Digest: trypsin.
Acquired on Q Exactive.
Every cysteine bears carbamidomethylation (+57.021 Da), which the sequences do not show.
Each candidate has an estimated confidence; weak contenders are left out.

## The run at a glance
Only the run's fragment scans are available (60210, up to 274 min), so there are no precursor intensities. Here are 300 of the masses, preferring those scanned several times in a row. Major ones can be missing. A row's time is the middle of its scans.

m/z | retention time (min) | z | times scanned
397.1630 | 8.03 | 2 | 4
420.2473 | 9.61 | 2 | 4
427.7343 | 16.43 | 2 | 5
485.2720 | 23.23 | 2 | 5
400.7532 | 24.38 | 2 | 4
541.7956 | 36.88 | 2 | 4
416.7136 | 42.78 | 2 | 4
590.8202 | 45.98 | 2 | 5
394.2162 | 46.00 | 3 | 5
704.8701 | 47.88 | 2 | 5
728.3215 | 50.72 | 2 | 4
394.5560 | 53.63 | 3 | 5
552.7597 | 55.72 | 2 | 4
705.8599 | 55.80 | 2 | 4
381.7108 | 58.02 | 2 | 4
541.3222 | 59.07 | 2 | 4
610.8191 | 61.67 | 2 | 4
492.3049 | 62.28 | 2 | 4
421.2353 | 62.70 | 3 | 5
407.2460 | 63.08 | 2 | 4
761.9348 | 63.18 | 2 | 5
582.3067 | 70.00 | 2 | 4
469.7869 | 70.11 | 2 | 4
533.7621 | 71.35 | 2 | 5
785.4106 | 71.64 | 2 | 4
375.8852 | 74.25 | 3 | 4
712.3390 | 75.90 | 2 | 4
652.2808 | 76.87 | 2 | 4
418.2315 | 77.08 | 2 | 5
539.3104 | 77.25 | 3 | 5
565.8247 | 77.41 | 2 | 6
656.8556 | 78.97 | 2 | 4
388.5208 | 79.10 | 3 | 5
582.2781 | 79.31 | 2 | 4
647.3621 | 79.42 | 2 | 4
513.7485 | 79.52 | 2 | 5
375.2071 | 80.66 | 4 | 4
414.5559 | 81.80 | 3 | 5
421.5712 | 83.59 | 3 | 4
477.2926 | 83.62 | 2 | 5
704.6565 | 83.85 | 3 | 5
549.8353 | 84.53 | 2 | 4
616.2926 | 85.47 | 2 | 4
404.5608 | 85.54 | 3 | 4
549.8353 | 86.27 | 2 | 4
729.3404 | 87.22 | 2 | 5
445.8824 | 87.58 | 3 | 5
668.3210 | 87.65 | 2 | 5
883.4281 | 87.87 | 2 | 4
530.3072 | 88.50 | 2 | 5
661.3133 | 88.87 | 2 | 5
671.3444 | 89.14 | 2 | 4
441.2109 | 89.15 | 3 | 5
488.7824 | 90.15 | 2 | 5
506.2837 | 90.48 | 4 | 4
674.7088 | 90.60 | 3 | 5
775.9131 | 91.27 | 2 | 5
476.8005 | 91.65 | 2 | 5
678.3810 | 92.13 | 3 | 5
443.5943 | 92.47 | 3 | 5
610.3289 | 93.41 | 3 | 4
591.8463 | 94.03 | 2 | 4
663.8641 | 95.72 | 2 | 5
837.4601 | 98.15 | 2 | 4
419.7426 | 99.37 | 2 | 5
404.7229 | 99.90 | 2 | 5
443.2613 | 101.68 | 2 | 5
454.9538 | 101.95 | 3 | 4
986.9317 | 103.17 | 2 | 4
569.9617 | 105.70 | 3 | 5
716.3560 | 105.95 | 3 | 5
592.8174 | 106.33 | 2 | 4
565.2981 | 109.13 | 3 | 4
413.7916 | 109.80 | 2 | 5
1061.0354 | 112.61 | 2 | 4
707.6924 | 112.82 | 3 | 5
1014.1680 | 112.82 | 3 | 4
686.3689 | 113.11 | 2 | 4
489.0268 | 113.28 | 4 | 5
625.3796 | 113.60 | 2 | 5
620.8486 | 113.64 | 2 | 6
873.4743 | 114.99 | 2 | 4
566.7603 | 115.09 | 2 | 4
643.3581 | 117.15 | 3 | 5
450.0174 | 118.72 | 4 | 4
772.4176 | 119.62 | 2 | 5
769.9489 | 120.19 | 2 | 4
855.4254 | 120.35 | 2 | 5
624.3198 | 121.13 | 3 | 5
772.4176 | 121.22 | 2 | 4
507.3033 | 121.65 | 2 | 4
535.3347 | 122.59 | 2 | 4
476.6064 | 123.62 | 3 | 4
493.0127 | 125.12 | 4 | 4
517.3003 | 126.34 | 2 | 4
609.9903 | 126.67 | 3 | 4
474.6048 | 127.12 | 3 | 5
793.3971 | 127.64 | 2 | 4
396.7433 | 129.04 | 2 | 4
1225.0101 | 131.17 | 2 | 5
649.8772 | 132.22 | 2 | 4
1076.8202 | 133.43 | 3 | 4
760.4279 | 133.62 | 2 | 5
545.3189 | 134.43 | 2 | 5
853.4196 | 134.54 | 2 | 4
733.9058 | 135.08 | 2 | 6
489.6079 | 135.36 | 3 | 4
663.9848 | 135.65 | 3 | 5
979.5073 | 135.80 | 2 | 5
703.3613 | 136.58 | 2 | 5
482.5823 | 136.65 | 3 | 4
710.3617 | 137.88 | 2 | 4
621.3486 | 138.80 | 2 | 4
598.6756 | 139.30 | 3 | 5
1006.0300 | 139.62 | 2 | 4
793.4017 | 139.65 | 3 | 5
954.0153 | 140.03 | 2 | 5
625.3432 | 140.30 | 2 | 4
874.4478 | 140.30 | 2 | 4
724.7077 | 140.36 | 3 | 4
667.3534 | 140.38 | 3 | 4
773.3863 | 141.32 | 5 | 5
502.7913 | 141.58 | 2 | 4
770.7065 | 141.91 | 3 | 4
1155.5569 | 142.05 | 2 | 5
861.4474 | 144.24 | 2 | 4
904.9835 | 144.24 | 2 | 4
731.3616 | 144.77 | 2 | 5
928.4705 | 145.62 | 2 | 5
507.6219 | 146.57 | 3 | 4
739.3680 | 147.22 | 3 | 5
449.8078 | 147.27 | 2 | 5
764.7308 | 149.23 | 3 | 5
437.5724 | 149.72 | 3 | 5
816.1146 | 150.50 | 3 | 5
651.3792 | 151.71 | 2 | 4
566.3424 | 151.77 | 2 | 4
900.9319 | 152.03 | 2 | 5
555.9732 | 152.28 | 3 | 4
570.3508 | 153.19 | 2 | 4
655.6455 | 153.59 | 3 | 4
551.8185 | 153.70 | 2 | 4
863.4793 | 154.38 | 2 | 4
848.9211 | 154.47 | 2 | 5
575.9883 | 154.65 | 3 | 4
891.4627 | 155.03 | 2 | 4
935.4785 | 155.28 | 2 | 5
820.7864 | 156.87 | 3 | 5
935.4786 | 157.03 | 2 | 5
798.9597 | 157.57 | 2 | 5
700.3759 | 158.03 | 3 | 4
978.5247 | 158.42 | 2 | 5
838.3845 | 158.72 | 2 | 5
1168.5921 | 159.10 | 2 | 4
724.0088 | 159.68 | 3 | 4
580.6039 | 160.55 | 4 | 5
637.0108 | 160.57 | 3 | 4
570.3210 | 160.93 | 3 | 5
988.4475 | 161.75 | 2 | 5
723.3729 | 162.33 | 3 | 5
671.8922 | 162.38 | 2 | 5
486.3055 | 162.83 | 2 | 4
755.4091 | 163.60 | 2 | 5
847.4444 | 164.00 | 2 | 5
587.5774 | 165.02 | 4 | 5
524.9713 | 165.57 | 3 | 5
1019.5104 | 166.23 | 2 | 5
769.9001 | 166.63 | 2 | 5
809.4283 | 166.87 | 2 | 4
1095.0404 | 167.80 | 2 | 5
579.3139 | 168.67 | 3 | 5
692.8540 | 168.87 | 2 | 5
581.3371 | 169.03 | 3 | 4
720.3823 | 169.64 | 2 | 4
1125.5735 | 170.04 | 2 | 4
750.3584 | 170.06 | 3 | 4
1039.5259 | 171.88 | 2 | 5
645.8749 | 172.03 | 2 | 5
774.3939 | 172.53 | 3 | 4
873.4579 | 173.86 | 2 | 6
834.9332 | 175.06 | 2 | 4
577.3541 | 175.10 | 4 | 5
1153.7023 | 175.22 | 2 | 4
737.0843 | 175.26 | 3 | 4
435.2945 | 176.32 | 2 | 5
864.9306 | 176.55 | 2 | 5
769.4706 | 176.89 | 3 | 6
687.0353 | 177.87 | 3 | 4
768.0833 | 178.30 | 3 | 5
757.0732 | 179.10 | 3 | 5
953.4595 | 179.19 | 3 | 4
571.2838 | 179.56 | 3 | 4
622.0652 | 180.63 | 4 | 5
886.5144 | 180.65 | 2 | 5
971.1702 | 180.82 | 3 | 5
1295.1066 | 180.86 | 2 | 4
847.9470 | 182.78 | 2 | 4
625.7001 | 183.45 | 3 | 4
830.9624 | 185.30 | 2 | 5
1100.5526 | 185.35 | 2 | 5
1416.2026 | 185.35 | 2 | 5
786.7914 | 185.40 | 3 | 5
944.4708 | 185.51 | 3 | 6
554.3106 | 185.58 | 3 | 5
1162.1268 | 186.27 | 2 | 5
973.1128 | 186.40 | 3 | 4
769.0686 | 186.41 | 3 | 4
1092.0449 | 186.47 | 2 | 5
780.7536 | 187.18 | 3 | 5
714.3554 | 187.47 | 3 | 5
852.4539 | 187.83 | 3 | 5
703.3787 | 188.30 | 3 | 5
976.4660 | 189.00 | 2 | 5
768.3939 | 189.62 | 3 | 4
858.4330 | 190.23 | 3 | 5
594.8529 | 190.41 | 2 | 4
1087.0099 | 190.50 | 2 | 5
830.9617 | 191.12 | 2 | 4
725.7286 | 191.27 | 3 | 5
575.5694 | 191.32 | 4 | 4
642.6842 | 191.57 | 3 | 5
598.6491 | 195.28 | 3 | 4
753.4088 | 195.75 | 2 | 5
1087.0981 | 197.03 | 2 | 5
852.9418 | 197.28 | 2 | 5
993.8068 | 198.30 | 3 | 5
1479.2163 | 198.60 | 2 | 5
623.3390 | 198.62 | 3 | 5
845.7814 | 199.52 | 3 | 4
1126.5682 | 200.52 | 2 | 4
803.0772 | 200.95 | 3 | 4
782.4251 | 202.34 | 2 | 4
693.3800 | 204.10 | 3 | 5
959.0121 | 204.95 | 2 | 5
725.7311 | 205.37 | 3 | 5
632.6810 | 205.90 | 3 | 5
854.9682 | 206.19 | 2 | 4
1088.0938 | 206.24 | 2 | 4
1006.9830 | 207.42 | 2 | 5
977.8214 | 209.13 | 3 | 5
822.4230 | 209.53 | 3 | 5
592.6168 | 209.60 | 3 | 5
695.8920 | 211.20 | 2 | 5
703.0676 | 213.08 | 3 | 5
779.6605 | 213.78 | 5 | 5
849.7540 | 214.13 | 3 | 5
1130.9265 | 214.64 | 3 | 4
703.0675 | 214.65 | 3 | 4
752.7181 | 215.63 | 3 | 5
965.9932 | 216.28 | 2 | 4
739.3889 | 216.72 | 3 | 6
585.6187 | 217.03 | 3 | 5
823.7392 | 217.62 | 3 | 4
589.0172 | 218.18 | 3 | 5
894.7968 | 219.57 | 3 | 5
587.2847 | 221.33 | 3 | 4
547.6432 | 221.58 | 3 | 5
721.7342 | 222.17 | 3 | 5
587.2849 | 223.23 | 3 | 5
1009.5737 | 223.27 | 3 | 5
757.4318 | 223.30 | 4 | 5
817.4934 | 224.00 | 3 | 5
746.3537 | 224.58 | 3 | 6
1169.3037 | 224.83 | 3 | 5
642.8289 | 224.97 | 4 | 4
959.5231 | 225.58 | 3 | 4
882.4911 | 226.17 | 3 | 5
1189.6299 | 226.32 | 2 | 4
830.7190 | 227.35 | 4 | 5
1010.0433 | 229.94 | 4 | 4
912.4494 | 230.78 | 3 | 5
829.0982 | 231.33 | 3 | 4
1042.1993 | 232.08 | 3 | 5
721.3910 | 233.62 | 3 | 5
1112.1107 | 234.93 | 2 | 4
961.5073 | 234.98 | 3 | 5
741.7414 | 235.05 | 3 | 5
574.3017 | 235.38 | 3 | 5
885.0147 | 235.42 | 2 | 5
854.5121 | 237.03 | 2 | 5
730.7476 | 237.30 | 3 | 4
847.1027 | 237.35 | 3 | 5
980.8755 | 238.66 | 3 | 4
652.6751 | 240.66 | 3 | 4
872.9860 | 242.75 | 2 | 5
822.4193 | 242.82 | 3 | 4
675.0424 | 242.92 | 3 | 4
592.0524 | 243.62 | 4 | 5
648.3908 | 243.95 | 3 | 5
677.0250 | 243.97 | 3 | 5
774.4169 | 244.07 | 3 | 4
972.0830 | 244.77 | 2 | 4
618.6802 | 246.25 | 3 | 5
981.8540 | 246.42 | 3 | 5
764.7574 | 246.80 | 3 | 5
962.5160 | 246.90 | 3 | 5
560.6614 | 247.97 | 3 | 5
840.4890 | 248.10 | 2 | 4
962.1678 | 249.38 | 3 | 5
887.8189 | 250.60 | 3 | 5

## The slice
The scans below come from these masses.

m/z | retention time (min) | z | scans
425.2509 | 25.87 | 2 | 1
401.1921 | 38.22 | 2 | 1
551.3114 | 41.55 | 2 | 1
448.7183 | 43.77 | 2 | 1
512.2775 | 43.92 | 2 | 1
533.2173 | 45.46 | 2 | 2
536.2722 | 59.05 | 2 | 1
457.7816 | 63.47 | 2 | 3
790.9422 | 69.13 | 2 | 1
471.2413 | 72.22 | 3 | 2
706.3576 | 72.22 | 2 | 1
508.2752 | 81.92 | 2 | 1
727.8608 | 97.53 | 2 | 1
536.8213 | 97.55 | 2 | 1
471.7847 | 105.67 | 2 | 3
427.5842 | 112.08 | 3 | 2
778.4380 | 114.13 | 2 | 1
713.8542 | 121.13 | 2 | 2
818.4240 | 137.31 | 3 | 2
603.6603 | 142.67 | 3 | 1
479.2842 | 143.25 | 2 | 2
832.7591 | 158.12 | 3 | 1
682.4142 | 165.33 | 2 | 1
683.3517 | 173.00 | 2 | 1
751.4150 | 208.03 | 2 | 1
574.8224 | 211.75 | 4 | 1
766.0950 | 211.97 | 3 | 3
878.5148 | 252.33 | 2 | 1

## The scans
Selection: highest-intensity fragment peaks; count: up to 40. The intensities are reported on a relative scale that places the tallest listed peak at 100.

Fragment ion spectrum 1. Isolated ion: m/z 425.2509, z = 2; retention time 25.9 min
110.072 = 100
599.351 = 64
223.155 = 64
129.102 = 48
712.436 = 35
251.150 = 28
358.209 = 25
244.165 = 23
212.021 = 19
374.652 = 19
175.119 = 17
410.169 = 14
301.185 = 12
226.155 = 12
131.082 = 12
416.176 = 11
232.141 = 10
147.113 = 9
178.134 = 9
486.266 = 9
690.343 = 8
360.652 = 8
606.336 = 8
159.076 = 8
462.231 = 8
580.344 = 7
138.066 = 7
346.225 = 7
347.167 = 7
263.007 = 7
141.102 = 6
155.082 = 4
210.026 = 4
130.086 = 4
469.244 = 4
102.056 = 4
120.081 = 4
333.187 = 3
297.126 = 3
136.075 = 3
Proposed peptide: HILQGGPK (99%)
Peak assignments: 110.072 immonium H, 129.102 y1-H2O, 130.086 y1-NH3, 147.113 y1, 155.082 int GP, 223.155 a2, 226.155 y2-H2O, 244.165 y2, 251.150 b2, 301.185 y3, 346.225 b3-H2O, 358.209 y4, 469.244 y5-NH3, 486.266 y5, 599.351 y6, 606.336 b6, 712.436 y7

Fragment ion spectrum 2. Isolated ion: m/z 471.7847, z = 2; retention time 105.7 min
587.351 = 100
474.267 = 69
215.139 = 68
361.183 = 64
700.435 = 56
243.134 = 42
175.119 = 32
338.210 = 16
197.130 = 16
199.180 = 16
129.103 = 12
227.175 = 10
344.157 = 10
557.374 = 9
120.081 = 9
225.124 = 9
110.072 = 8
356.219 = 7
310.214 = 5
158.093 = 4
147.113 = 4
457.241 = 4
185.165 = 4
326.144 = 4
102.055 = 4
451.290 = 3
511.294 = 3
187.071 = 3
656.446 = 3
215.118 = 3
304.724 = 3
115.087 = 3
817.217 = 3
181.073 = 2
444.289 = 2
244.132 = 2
Proposed peptide: ELILLGER (99%)
Peak assignments: 102.055 a1, 158.093 y1-NH3, 175.119 y1, 187.071 int GE, 199.180 int LI-CO, 215.139 a2, 225.124 b2-H2O, 227.175 int LI, 243.134 b2, 338.210 b3-H2O, 344.157 y3-NH3, 356.219 b3, 361.183 y3, 451.290 b4-H2O, 457.241 y4-NH3, 474.267 y4, 587.351 y5, 700.435 y6

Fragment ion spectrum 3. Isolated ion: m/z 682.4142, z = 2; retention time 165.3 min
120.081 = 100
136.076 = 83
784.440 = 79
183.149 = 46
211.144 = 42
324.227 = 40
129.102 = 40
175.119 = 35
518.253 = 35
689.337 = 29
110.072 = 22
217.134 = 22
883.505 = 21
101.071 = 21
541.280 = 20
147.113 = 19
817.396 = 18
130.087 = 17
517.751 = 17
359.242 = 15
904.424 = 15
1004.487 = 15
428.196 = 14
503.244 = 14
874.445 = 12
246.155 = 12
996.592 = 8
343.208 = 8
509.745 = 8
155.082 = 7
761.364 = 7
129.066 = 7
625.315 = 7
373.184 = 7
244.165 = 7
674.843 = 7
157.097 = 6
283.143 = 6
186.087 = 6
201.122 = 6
Proposed peptide: not identified

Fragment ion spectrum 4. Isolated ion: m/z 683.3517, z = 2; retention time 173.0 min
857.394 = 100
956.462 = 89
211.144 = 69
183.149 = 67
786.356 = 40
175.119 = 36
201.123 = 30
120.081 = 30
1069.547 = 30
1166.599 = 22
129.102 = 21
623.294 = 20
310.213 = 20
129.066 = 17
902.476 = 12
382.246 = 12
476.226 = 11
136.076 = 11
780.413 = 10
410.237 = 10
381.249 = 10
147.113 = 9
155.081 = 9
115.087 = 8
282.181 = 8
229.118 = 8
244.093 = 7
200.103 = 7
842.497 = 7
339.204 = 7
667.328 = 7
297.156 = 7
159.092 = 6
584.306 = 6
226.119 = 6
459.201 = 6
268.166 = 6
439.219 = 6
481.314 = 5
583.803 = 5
Proposed peptide: DLNEILDLYEK picked at isotope +1 (80%)
Peak assignments: 129.102 y1-H2O, 136.076 immonium Y, 147.113 y1, 201.123 a2, 229.118 b2, 439.219 y3, 667.328 y5, 780.413 y6

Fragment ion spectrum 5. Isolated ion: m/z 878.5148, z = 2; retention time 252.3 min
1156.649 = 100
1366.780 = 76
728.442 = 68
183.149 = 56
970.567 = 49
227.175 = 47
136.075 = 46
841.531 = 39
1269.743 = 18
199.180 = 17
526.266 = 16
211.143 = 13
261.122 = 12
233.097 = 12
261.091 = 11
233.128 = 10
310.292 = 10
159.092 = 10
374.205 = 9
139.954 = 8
Proposed peptide: LLYPIWELPIMVVR[Methyl] (80%)
Peak assignments: 136.075 immonium Y, 159.092 immonium W, 183.149 int PI-CO, 199.180 a2, 211.143 int PI, 227.175 b2, 233.128 int YP-CO, 261.122 int YP, 374.205 int LYP, 526.266 int PIWE, 728.442 y6, 841.531 y7, 970.567 y8, 1156.649 y9, 1269.743 y10, 1366.780 y11

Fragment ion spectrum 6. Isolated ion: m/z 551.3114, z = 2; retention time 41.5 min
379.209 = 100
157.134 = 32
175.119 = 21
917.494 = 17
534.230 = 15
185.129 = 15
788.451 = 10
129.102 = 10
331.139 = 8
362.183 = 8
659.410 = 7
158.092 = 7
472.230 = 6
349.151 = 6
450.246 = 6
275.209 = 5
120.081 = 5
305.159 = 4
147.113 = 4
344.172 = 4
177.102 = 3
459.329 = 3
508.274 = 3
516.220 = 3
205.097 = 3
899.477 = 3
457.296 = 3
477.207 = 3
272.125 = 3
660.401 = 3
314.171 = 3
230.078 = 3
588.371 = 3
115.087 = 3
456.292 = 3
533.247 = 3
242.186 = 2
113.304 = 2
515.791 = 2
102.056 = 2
Proposed peptide: ALEEAEALKK (99%)
Peak assignments: 102.056 immonium E, 129.102 y1-H2O, 147.113 y1, 157.134 a2, 185.129 b2, 272.125 int AEA, 275.209 y2, 314.171 b3, 450.246 y8-H2O++, 459.329 y4, 515.791 y9++, 588.371 y5, 659.410 y6, 788.451 y7, 899.477 y8-H2O, 917.494 y8

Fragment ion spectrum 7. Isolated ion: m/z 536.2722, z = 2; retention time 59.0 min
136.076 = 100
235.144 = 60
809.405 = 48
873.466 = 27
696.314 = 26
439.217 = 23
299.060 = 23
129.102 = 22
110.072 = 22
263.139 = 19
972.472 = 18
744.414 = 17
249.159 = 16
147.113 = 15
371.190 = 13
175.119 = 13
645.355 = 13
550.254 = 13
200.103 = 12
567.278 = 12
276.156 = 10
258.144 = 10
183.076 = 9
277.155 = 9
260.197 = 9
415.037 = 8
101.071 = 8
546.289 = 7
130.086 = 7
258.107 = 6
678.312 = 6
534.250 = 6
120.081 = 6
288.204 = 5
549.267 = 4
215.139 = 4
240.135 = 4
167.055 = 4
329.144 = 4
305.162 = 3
Proposed peptide: VYIEQYEK (99%)
Peak assignments: 101.071 immonium Q, 129.102 y1-H2O, 130.086 y1-NH3, 136.076 immonium Y, 147.113 y1, 235.144 a2, 249.159 int YI-CO, 258.107 int EQ, 258.144 y2-H2O, 263.139 b2, 276.156 y2, 277.155 int YI, 371.190 int IEQ, 439.217 y3, 549.267 y4-H2O, 550.254 y4-NH3, 567.278 y4, 678.312 y5-H2O, 696.314 y5, 809.405 y6, 972.472 y7

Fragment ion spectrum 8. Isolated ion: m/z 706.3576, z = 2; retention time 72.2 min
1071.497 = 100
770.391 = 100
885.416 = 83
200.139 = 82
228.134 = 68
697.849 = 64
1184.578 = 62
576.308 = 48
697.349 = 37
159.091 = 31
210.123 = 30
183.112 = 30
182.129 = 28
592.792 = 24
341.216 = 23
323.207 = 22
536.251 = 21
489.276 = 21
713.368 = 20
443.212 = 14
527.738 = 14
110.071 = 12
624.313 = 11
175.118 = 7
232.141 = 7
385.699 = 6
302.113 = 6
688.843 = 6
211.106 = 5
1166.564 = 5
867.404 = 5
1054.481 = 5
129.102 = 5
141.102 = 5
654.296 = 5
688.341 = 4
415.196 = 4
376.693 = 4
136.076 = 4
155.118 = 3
Proposed peptide: QVIWDGHSGSIGR (99%)
Peak assignments: 110.071 immonium H, 159.091 immonium W, 175.118 y1, 200.139 a2, 210.123 b2-H2O, 211.106 b2-NH3, 228.134 b2, 232.141 y2, 302.113 int WD, 323.207 b3-H2O, 341.216 b3, 376.693 y8-H2O++, 385.699 y8++, 415.196 int IWD, 443.212 y9++, 489.276 y5, 527.738 y10-NH3++, 536.251 y10++, 576.308 y6, 592.792 y11++, 624.313 b5-H2O, 697.349 p-H2O++, 697.849 p-NH3++, 713.368 y7, 770.391 y8, 867.404 y9-H2O, 885.416 y9, 1071.497 y10, 1166.564 y11-H2O, 1184.578 y11

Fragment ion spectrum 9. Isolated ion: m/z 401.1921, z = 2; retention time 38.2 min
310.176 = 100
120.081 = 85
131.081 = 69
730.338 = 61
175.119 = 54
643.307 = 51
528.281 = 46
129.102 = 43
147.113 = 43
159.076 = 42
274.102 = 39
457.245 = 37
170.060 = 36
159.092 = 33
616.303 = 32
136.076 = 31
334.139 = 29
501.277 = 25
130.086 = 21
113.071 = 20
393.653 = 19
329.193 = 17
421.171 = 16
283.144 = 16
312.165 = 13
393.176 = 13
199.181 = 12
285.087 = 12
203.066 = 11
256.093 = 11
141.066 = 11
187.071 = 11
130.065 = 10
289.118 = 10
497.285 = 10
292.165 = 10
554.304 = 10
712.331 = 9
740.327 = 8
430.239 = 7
Proposed peptide: ASDAFYK (99%)
Peak assignments: 120.081 immonium F, 129.102 y1-H2O, 130.086 y1-NH3, 131.081 a2, 136.076 immonium Y, 141.066 b2-H2O, 147.113 y1, 159.076 b2, 187.071 int DA, 203.066 int SD, 256.093 b3-H2O, 274.102 b3, 292.165 y2-H2O, 310.176 y2, 334.139 int DAF, 421.171 int SDAF, 457.245 y3, 528.281 y4, 643.307 y5, 712.331 y6-H2O, 730.338 y6

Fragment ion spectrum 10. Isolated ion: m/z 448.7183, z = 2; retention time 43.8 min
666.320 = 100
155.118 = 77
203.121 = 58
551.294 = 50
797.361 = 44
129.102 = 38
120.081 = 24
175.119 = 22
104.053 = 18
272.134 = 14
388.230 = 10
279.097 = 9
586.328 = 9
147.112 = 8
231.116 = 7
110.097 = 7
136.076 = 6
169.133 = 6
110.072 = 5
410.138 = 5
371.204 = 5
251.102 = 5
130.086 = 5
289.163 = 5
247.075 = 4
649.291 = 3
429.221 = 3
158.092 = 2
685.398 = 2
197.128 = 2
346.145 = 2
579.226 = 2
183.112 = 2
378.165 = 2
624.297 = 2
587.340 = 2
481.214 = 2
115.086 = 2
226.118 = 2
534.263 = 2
Proposed peptide: VMDYVNR (99%)
Peak assignments: 104.053 immonium M, 136.076 immonium Y, 158.092 y1-NH3, 175.119 y1, 203.121 a2, 231.116 b2, 247.075 int MD, 251.102 int DY-CO, 272.134 y2-NH3, 279.097 int DY, 289.163 y2, 346.145 b3, 371.204 y3-NH3, 378.165 int DYV, 388.230 y3, 410.138 int MDY, 534.263 y4-NH3, 551.294 y4, 649.291 y5-NH3, 666.320 y5, 797.361 y6

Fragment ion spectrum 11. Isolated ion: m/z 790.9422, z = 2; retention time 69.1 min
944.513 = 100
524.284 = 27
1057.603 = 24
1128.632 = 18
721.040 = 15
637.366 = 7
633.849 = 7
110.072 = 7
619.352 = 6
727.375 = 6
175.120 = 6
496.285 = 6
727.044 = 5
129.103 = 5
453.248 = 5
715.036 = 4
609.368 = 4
Proposed peptide: LTTHAIPASQSLVSR (90%)
Peak assignments: 110.072 immonium H, 175.120 y1, 453.248 b4, 524.284 b5, 619.352 b6-H2O, 637.366 b6, 944.513 y9, 1057.603 y10, 1128.632 y11

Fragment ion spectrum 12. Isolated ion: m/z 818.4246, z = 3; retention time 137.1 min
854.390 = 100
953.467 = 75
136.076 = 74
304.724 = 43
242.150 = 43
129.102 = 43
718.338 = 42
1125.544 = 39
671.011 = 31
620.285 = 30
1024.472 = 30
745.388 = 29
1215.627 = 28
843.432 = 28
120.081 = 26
Proposed peptide: GAIQTLPDKYQITAVSFSEAADK (90%)
Peak assignments: 120.081 immonium F, 129.102 y1-H2O, 136.076 immonium Y, 242.150 b3, 620.285 y6, 745.388 int PDKYQI, 854.390 y8, 953.467 y9, 1125.544 y11, 1215.627 b11

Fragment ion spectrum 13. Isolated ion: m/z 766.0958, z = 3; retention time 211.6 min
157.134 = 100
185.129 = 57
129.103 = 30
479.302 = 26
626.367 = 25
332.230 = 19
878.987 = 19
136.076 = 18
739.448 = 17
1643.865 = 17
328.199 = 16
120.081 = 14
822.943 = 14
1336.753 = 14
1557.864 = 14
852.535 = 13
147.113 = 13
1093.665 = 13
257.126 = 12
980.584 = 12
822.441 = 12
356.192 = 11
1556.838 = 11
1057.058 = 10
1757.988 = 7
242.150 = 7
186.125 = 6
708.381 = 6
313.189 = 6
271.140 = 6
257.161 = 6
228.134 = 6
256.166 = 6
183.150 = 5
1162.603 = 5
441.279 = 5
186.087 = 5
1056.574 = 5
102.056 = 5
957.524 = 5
Proposed peptide: AIAGAGVLSGYDQLQILFFGKK (99%)
Peak assignments: 120.081 immonium F, 129.103 y1-H2O, 136.076 immonium Y, 147.113 y1, 157.134 a2, 185.129 b2, 186.087 int GAG, 186.125 int GK, 228.134 int AGV, 242.150 int QL, 256.166 b3, 257.126 int AGAG, 313.189 b4, 332.230 y3, 479.302 y4, 626.367 y5, 739.448 y6, 822.441 y14++, 822.943 y14++ isotope, 852.535 y7, 878.987 y15++, 980.584 y8, 1056.574 y20++, 1093.665 y9, 1336.753 y11, 1556.838 y13, 1643.865 y14

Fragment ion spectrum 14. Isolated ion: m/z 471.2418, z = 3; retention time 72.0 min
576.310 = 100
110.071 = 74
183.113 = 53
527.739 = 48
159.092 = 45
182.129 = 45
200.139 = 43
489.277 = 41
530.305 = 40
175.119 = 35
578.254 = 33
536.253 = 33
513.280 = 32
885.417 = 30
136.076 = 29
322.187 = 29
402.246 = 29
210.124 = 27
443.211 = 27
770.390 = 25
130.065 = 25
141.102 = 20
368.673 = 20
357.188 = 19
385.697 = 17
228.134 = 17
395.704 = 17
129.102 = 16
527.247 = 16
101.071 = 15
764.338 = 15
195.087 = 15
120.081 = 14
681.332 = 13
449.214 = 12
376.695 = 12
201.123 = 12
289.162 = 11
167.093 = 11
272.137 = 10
Same neutral mass as scan 8, in a different charge state and at about the same time. The peaks in common include scan 8's y1, y5, y6, y8, y8++, y9, y9++ and y10++.
Proposed peptide: QVIWDGHSGSIGR (99%)
Peak assignments: 101.071 a1, 110.071 immonium H, 159.092 immonium W, 167.093 int GH-CO, 175.119 y1, 183.113 int SI-H2O, 195.087 int GH, 200.139 a2, 201.123 int SI, 210.124 b2-H2O, 228.134 b2, 357.188 y7++, 376.695 y8-H2O++, 385.697 y8++, 443.211 y9++, 489.277 y5, 527.247 y10-H2O++, 527.739 y10-NH3++, 536.253 y10++, 576.310 y6, 681.332 b6-H2O, 770.390 y8, 885.417 y9

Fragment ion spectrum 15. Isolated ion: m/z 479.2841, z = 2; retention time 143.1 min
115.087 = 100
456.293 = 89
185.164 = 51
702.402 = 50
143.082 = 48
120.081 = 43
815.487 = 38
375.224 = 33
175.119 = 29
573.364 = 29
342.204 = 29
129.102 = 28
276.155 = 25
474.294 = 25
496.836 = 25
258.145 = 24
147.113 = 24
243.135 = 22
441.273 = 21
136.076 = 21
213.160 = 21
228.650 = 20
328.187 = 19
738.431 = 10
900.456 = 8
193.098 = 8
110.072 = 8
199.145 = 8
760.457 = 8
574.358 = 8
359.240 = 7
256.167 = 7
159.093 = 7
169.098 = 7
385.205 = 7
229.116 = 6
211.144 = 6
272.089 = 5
Proposed peptide: [Carbamyl]-VLEVVVEK (85%)
Peak assignments: 115.087 a1, 129.102 y1-H2O, 143.082 b1, 147.113 y1, 199.145 int VV, 229.116 int EV, 243.135 int LE, 256.167 b2, 258.145 y2-H2O, 276.155 y2, 328.187 int EVV, 342.204 int LEV, 375.224 y3, 385.205 b3, 441.273 int LEVV, 474.294 y4, 573.364 y5, 702.402 y6, 815.487 y7

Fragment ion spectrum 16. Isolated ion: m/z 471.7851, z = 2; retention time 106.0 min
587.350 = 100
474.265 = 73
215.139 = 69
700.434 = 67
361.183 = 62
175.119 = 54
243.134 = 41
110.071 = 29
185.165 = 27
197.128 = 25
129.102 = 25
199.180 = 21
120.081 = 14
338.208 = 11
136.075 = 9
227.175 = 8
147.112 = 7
Same precursor as scan 2 and at about the same time. The peaks in common include scan 2's b2, y1, y3, y4, y5 and y6.
Proposed peptide: ELILLGER (99%)
Peak assignments: 175.119 y1, 199.180 int LI-CO, 215.139 a2, 227.175 int LI, 243.134 b2, 338.208 b3-H2O, 361.183 y3, 474.265 y4, 587.350 y5, 700.434 y6

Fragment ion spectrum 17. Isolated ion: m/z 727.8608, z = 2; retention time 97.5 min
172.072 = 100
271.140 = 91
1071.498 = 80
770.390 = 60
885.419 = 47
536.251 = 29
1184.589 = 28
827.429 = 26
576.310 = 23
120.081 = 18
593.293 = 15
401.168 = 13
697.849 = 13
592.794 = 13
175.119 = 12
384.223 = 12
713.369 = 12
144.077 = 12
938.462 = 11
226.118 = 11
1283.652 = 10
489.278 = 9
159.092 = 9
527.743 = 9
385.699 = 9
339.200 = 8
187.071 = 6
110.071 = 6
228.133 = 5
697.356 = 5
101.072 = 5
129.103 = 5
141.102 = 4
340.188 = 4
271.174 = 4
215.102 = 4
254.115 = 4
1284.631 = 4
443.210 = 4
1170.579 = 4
Relative to scan 14, this peptide measures about 43.00 Da heavier. The peaks in common include that scan's y1, y5, y6, y8, y8++, y9, y9++ and y10++. Moved by the same mass: scan 14's b2 to 271.140.
Proposed peptide: [Carbamyl]-QVIWDGHSGSIGR (90%)
Peak assignments: 101.072 immonium Q, 110.071 immonium H, 144.077 a1, 159.092 immonium W, 172.072 b1, 175.119 y1, 254.115 b2-NH3, 271.140 b2, 384.223 b3, 385.699 y8++, 443.210 y9++, 489.278 y5, 527.743 y10-NH3++, 536.251 y10++, 576.310 y6, 592.794 y11++, 593.293 y11++ isotope, 713.369 y7, 770.390 y8, 885.419 y9, 1071.498 y10, 1184.589 y11, 1283.652 y12

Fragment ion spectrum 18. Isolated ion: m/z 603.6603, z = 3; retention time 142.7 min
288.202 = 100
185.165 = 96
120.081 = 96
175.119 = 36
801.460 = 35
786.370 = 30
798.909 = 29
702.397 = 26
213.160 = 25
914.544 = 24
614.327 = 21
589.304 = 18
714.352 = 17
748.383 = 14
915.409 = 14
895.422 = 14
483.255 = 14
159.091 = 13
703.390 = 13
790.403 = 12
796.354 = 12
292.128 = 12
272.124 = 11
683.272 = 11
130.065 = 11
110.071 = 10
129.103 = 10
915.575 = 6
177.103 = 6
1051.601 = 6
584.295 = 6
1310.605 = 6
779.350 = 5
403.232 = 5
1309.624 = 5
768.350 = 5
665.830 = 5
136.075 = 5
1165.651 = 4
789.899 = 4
Proposed peptide: LVTGGTDNHLVLWDLR (99%)
Peak assignments: 110.071 immonium H, 159.091 immonium W, 175.119 y1, 185.165 a2, 213.160 b2, 288.202 y2, 403.232 y3, 589.304 y4, 702.397 y5, 748.383 y13++, 789.899 y14-H2O++, 790.403 y14-NH3++, 798.909 y14++, 801.460 y6, 895.422 b9, 914.544 y7, 1051.601 y8, 1165.651 y9

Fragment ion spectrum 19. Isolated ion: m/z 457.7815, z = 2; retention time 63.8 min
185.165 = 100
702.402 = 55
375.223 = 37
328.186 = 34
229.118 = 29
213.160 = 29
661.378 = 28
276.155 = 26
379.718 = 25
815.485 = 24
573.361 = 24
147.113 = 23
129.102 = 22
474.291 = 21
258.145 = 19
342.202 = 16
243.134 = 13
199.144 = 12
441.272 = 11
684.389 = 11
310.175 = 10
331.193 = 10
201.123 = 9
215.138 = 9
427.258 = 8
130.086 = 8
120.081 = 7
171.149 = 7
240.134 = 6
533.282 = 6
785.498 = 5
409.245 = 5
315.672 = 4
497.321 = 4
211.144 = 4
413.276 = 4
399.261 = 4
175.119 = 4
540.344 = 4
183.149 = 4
Compared with scan 15, this peptide measures about 43.01 Da lighter. Recurring here: that scan's y1, y2, y3, y4, y5, y6 and y7. Moved by the same mass: that scan's b2 to 213.160, b3 to 342.202.
Proposed peptide: VLEVVVEK (99%)
Peak assignments: 129.102 y1-H2O, 130.086 y1-NH3, 147.113 y1, 171.149 int VV-CO, 185.165 a2, 199.144 int VV, 201.123 int EV-CO, 213.160 b2, 215.138 int LE-CO, 229.118 int EV, 243.134 int LE, 258.145 y2-H2O, 276.155 y2, 310.175 int EVV-H2O, 328.186 int EVV, 342.202 b3, 375.223 y3, 413.276 a4, 427.258 int EVVV, 441.272 b4, 474.291 y4, 540.344 b5, 573.361 y5, 684.389 y6-H2O, 702.402 y6, 815.485 y7

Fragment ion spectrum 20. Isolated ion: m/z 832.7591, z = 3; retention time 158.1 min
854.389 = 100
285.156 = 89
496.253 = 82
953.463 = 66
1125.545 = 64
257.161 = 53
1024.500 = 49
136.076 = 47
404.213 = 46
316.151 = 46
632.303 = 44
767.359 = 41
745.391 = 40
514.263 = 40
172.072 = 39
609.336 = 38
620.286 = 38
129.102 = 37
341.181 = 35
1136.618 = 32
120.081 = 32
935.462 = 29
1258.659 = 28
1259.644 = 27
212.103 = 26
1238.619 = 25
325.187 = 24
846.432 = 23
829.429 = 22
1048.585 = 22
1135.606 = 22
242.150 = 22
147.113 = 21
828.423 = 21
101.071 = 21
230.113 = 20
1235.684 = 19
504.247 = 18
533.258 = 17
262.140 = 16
Relative to scan 12, the neutral mass is about 43.00 Da heavier. The peaks in common include scan 12's y6, y8, y9 and y11. Shifted by that mass: scan 12's b3 to 285.156, b11 to 1258.659.
Proposed peptide: [Carbamyl]-GAIQTLPDKYQITAVSFSEAADK (85%)
Peak assignments: 101.071 immonium Q, 120.081 immonium F, 129.102 y1-H2O, 136.076 immonium Y, 147.113 y1, 172.072 b2, 212.103 int QT-H2O, 230.113 int QT, 242.150 int IQ, 257.161 a3, 262.140 y2, 285.156 b3, 316.151 y3-NH3, 341.181 int PDK, 404.213 y4, 496.253 b5-H2O, 504.247 int PDKY, 514.263 b5, 533.258 y5, 609.336 b6-H2O, 620.286 y6, 632.303 int PDKYQ, 745.391 int PDKYQI, 767.359 y7, 829.429 y15++, 854.389 y8, 935.462 y17++, 953.463 y9, 1024.500 y10, 1125.545 y11, 1238.619 y12, 1258.659 b11

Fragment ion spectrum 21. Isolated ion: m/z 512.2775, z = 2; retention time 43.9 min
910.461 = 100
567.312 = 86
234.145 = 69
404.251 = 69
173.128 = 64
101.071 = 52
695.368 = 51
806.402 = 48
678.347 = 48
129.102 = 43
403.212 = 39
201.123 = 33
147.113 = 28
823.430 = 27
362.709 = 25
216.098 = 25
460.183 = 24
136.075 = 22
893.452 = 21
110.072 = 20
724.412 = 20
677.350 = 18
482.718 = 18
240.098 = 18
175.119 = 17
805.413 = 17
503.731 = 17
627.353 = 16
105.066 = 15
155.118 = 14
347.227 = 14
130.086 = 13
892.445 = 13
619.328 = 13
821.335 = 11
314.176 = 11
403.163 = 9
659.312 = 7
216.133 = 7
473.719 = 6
Proposed peptide: LSQQYGLSK (99%)
Peak assignments: 101.071 immonium Q, 129.102 y1-H2O, 130.086 y1-NH3, 136.075 immonium Y, 147.113 y1, 173.128 a2, 201.123 b2, 216.098 int SQ, 216.133 y2-H2O, 234.145 y2, 347.227 y3, 403.212 y7-H2O++, 404.251 y4, 567.312 y5, 659.312 b6-H2O, 677.350 y6-H2O, 678.347 y6-NH3, 695.368 y6, 805.413 y7-H2O, 806.402 y7-NH3, 823.430 y7, 892.445 y8-H2O, 910.461 y8

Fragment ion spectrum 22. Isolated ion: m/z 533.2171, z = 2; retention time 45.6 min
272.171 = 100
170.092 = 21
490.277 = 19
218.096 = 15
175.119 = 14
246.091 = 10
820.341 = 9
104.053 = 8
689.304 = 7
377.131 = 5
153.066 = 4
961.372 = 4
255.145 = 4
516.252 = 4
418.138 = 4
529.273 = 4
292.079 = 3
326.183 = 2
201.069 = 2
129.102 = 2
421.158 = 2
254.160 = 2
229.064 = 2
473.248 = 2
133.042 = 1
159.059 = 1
Proposed peptide: NMMCAADPR (99%)
Peak assignments: 104.053 immonium M, 133.042 immonium C(cam), 175.119 y1, 218.096 a2, 229.064 b2-NH3, 246.091 b2, 254.160 y2-H2O, 255.145 y2-NH3, 272.171 y2, 292.079 int MC, 377.131 b3, 418.138 int CAAD, 529.273 y5, 689.304 y6, 820.341 y7

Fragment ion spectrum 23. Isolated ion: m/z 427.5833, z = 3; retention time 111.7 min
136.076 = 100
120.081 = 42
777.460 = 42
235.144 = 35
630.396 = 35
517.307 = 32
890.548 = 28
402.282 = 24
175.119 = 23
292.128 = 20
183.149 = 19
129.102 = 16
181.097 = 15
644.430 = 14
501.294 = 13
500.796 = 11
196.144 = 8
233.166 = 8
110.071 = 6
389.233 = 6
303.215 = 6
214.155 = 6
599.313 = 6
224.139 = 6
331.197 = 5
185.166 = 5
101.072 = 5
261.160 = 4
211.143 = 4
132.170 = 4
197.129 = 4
Proposed peptide: VYQLFLDVKR (99%)
Peak assignments: 101.072 immonium Q, 120.081 immonium F, 136.076 immonium Y, 175.119 y1, 233.166 int LF-CO, 235.144 a2, 261.160 int LF, 292.128 int YQ, 303.215 y2, 389.233 y6++, 402.282 y3, 500.796 y8-H2O++, 501.294 y8-NH3++, 517.307 y4, 630.396 y5, 777.460 y6, 890.548 y7

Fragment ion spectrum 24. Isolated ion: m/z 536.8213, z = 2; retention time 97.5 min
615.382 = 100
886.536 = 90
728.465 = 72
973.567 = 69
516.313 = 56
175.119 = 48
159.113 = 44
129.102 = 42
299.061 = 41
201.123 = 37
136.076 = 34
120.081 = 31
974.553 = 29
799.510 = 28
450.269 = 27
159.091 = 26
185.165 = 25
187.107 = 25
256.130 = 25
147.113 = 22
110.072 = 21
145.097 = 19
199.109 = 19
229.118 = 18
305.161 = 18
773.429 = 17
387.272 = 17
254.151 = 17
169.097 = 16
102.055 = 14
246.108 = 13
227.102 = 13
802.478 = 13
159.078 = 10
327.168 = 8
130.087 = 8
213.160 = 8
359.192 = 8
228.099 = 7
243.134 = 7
Proposed peptide: VSSALVEIVR (99%)
Peak assignments: 102.055 immonium E, 159.078 int SA, 159.113 a2, 169.097 b2-H2O, 175.119 y1, 185.165 int LV-CO, 187.107 b2, 201.123 int VE-CO, 213.160 int LV, 228.099 int SSA-H2O, 229.118 int VE, 243.134 int EI, 246.108 int SSA, 256.130 b3-H2O, 327.168 b4-H2O, 359.192 int SSAL, 387.272 y3, 516.313 y4, 615.382 y5, 728.465 y6, 799.510 y7, 886.536 y8, 973.567 y9

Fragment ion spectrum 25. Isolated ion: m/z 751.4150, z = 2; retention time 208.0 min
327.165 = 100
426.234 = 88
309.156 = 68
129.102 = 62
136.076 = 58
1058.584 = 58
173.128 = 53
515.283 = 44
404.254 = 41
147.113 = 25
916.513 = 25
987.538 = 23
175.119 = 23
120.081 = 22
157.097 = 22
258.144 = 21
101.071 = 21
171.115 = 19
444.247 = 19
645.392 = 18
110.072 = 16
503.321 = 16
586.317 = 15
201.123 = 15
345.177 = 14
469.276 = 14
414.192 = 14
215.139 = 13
Proposed peptide: [Carbamyl]-LTSVAAAAEAAVSVAK (90%)
Peak assignments: 129.102 a1, 147.113 y1, 157.097 b1, 201.123 y2-NH3, 258.144 b2, 327.165 b3-H2O, 345.177 b3, 404.254 y4, 426.234 b4-H2O, 444.247 b4, 503.321 y5, 515.283 b5, 586.317 b6, 645.392 y7, 916.513 y10, 987.538 y11, 1058.584 y12

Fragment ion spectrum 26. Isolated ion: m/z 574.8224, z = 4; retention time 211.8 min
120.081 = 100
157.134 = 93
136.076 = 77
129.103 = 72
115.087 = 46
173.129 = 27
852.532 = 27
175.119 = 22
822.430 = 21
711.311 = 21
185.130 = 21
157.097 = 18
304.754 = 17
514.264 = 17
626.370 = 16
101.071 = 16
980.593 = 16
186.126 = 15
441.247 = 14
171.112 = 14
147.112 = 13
The same neutral mass as scan 13, at another charge and at about the same time. Recurring here: that scan's b2, y1, y5, y7, y8 and y14++.
Proposed peptide: AIAGAGVLSGYDQLQILFFGKK (90%)
Peak assignments: 101.071 immonium Q, 120.081 immonium F, 129.103 y1-H2O, 136.076 immonium Y, 147.112 y1, 157.097 int GV, 157.134 a2, 185.130 b2, 186.126 int GK, 441.247 b6, 626.370 y5, 822.430 y14++, 852.532 y7, 980.593 y8

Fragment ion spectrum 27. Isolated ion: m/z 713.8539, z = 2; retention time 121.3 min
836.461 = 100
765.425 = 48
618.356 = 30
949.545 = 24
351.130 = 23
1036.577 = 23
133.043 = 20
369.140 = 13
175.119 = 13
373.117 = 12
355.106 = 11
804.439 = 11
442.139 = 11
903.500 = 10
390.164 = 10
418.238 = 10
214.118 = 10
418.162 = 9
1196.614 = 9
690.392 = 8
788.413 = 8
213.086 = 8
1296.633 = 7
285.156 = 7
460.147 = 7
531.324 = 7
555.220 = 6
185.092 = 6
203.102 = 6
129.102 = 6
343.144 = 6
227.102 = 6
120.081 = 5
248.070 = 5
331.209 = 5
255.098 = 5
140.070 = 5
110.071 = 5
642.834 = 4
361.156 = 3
Proposed peptide: no peptide assigned

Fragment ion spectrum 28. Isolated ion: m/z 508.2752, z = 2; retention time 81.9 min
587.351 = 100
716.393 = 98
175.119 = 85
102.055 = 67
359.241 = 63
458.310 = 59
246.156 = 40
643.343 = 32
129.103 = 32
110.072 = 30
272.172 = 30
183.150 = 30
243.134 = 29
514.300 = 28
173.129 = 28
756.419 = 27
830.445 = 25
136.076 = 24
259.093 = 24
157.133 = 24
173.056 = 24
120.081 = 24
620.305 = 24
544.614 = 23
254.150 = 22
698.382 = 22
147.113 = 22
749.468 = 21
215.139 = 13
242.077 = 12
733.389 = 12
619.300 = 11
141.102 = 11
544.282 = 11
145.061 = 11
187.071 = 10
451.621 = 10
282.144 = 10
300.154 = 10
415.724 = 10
Proposed peptide: EGLEEVIAR (99%)
Peak assignments: 102.055 a1, 175.119 y1, 187.071 b2, 215.139 int LE-CO, 243.134 int LE, 246.156 y2, 259.093 int EE, 282.144 b3-H2O, 300.154 b3, 359.241 y3, 458.310 y4, 587.351 y5, 698.382 y6-H2O, 716.393 y6

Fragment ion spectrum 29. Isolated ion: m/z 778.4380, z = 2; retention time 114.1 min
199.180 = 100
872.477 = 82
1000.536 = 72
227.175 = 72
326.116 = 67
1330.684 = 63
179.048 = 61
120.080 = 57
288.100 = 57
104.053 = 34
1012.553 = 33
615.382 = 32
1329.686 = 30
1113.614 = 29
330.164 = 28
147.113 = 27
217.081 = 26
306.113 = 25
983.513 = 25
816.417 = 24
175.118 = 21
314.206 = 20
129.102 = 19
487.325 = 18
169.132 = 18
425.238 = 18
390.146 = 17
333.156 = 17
Proposed peptide: LLSEIQEQQNLLK (99%)
Peak assignments: 129.102 y1-H2O, 147.113 y1, 199.180 a2, 217.081 int SE, 227.175 b2, 314.206 b3, 330.164 int LSE, 425.238 b4-H2O, 487.325 y4, 615.382 y5, 872.477 y7, 983.513 y8-NH3, 1000.536 y8, 1113.614 y9, 1329.686 y11

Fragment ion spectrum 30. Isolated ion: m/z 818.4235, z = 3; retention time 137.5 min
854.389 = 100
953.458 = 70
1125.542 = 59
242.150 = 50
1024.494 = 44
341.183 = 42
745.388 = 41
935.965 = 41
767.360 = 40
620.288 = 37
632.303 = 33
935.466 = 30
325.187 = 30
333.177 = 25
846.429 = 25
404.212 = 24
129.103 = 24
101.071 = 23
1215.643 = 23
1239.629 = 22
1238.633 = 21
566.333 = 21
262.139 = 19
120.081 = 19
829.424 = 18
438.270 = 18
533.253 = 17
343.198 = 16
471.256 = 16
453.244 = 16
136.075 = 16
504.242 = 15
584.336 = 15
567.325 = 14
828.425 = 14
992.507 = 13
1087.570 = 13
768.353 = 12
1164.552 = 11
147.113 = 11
Same precursor as scan 12 and at about the same time. Shared peaks include scan 12's b3, b11, y6, y8, y9 and y11.
Proposed peptide: GAIQTLPDKYQITAVSFSEAADK (98%)
Peak assignments: 101.071 a2, 120.081 immonium F, 129.103 y1-H2O, 136.075 immonium Y, 147.113 y1, 242.150 b3, 262.139 y2, 325.187 int IQT-H2O, 333.177 y3, 341.183 int PDK, 343.198 int IQT, 404.212 y4, 453.244 b5-H2O, 471.256 b5, 504.242 y10-NH3++, 533.253 y5, 566.333 b6-H2O, 584.336 b6, 620.288 y6, 632.303 int PDKYQ, 745.388 int PDKYQI, 767.360 y7, 829.424 y15++, 854.389 y8, 935.466 y17++, 935.965 y17++ isotope, 953.458 y9, 1024.494 y10, 1087.570 b10, 1125.542 y11, 1215.643 b11, 1238.633 y12, 1239.629 y12 isotope

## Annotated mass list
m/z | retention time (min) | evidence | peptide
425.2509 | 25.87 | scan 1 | HILQGGPK
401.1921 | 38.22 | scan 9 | ASDAFYK
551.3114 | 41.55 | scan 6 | ALEEAEALKK
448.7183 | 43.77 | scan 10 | VMDYVNR
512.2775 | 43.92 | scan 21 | LSQQYGLSK
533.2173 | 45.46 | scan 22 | NMMCAADPR
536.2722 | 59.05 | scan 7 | VYIEQYEK
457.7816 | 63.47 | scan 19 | VLEVVVEK
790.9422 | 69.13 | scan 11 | LTTHAIPASQSLVSR
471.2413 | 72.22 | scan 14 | QVIWDGHSGSIGR
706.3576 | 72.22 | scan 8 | QVIWDGHSGSIGR
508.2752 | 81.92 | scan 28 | EGLEEVIAR
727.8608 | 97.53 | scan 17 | [Carbamyl]-QVIWDGHSGSIGR
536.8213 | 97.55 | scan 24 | VSSALVEIVR
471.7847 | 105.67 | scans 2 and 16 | ELILLGER
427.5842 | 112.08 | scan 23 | VYQLFLDVKR
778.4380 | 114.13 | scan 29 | LLSEIQEQQNLLK
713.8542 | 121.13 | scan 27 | unlabelled
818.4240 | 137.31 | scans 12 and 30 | GAIQTLPDKYQITAVSFSEAADK
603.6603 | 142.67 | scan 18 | LVTGGTDNHLVLWDLR
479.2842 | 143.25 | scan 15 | [Carbamyl]-VLEVVVEK
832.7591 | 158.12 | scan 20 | [Carbamyl]-GAIQTLPDKYQITAVSFSEAADK
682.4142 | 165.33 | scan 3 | unlabelled
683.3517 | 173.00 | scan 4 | DLNEILDLYEK picked at isotope +1 (uncertain)
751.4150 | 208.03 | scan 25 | [Carbamyl]-LTSVAAAAEAAVSVAK
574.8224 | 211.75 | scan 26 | AIAGAGVLSGYDQLQILFFGKK
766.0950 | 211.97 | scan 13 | AIAGAGVLSGYDQLQILFFGKK
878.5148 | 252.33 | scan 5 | LLYPIWELPIMVVR[Methyl] (uncertain)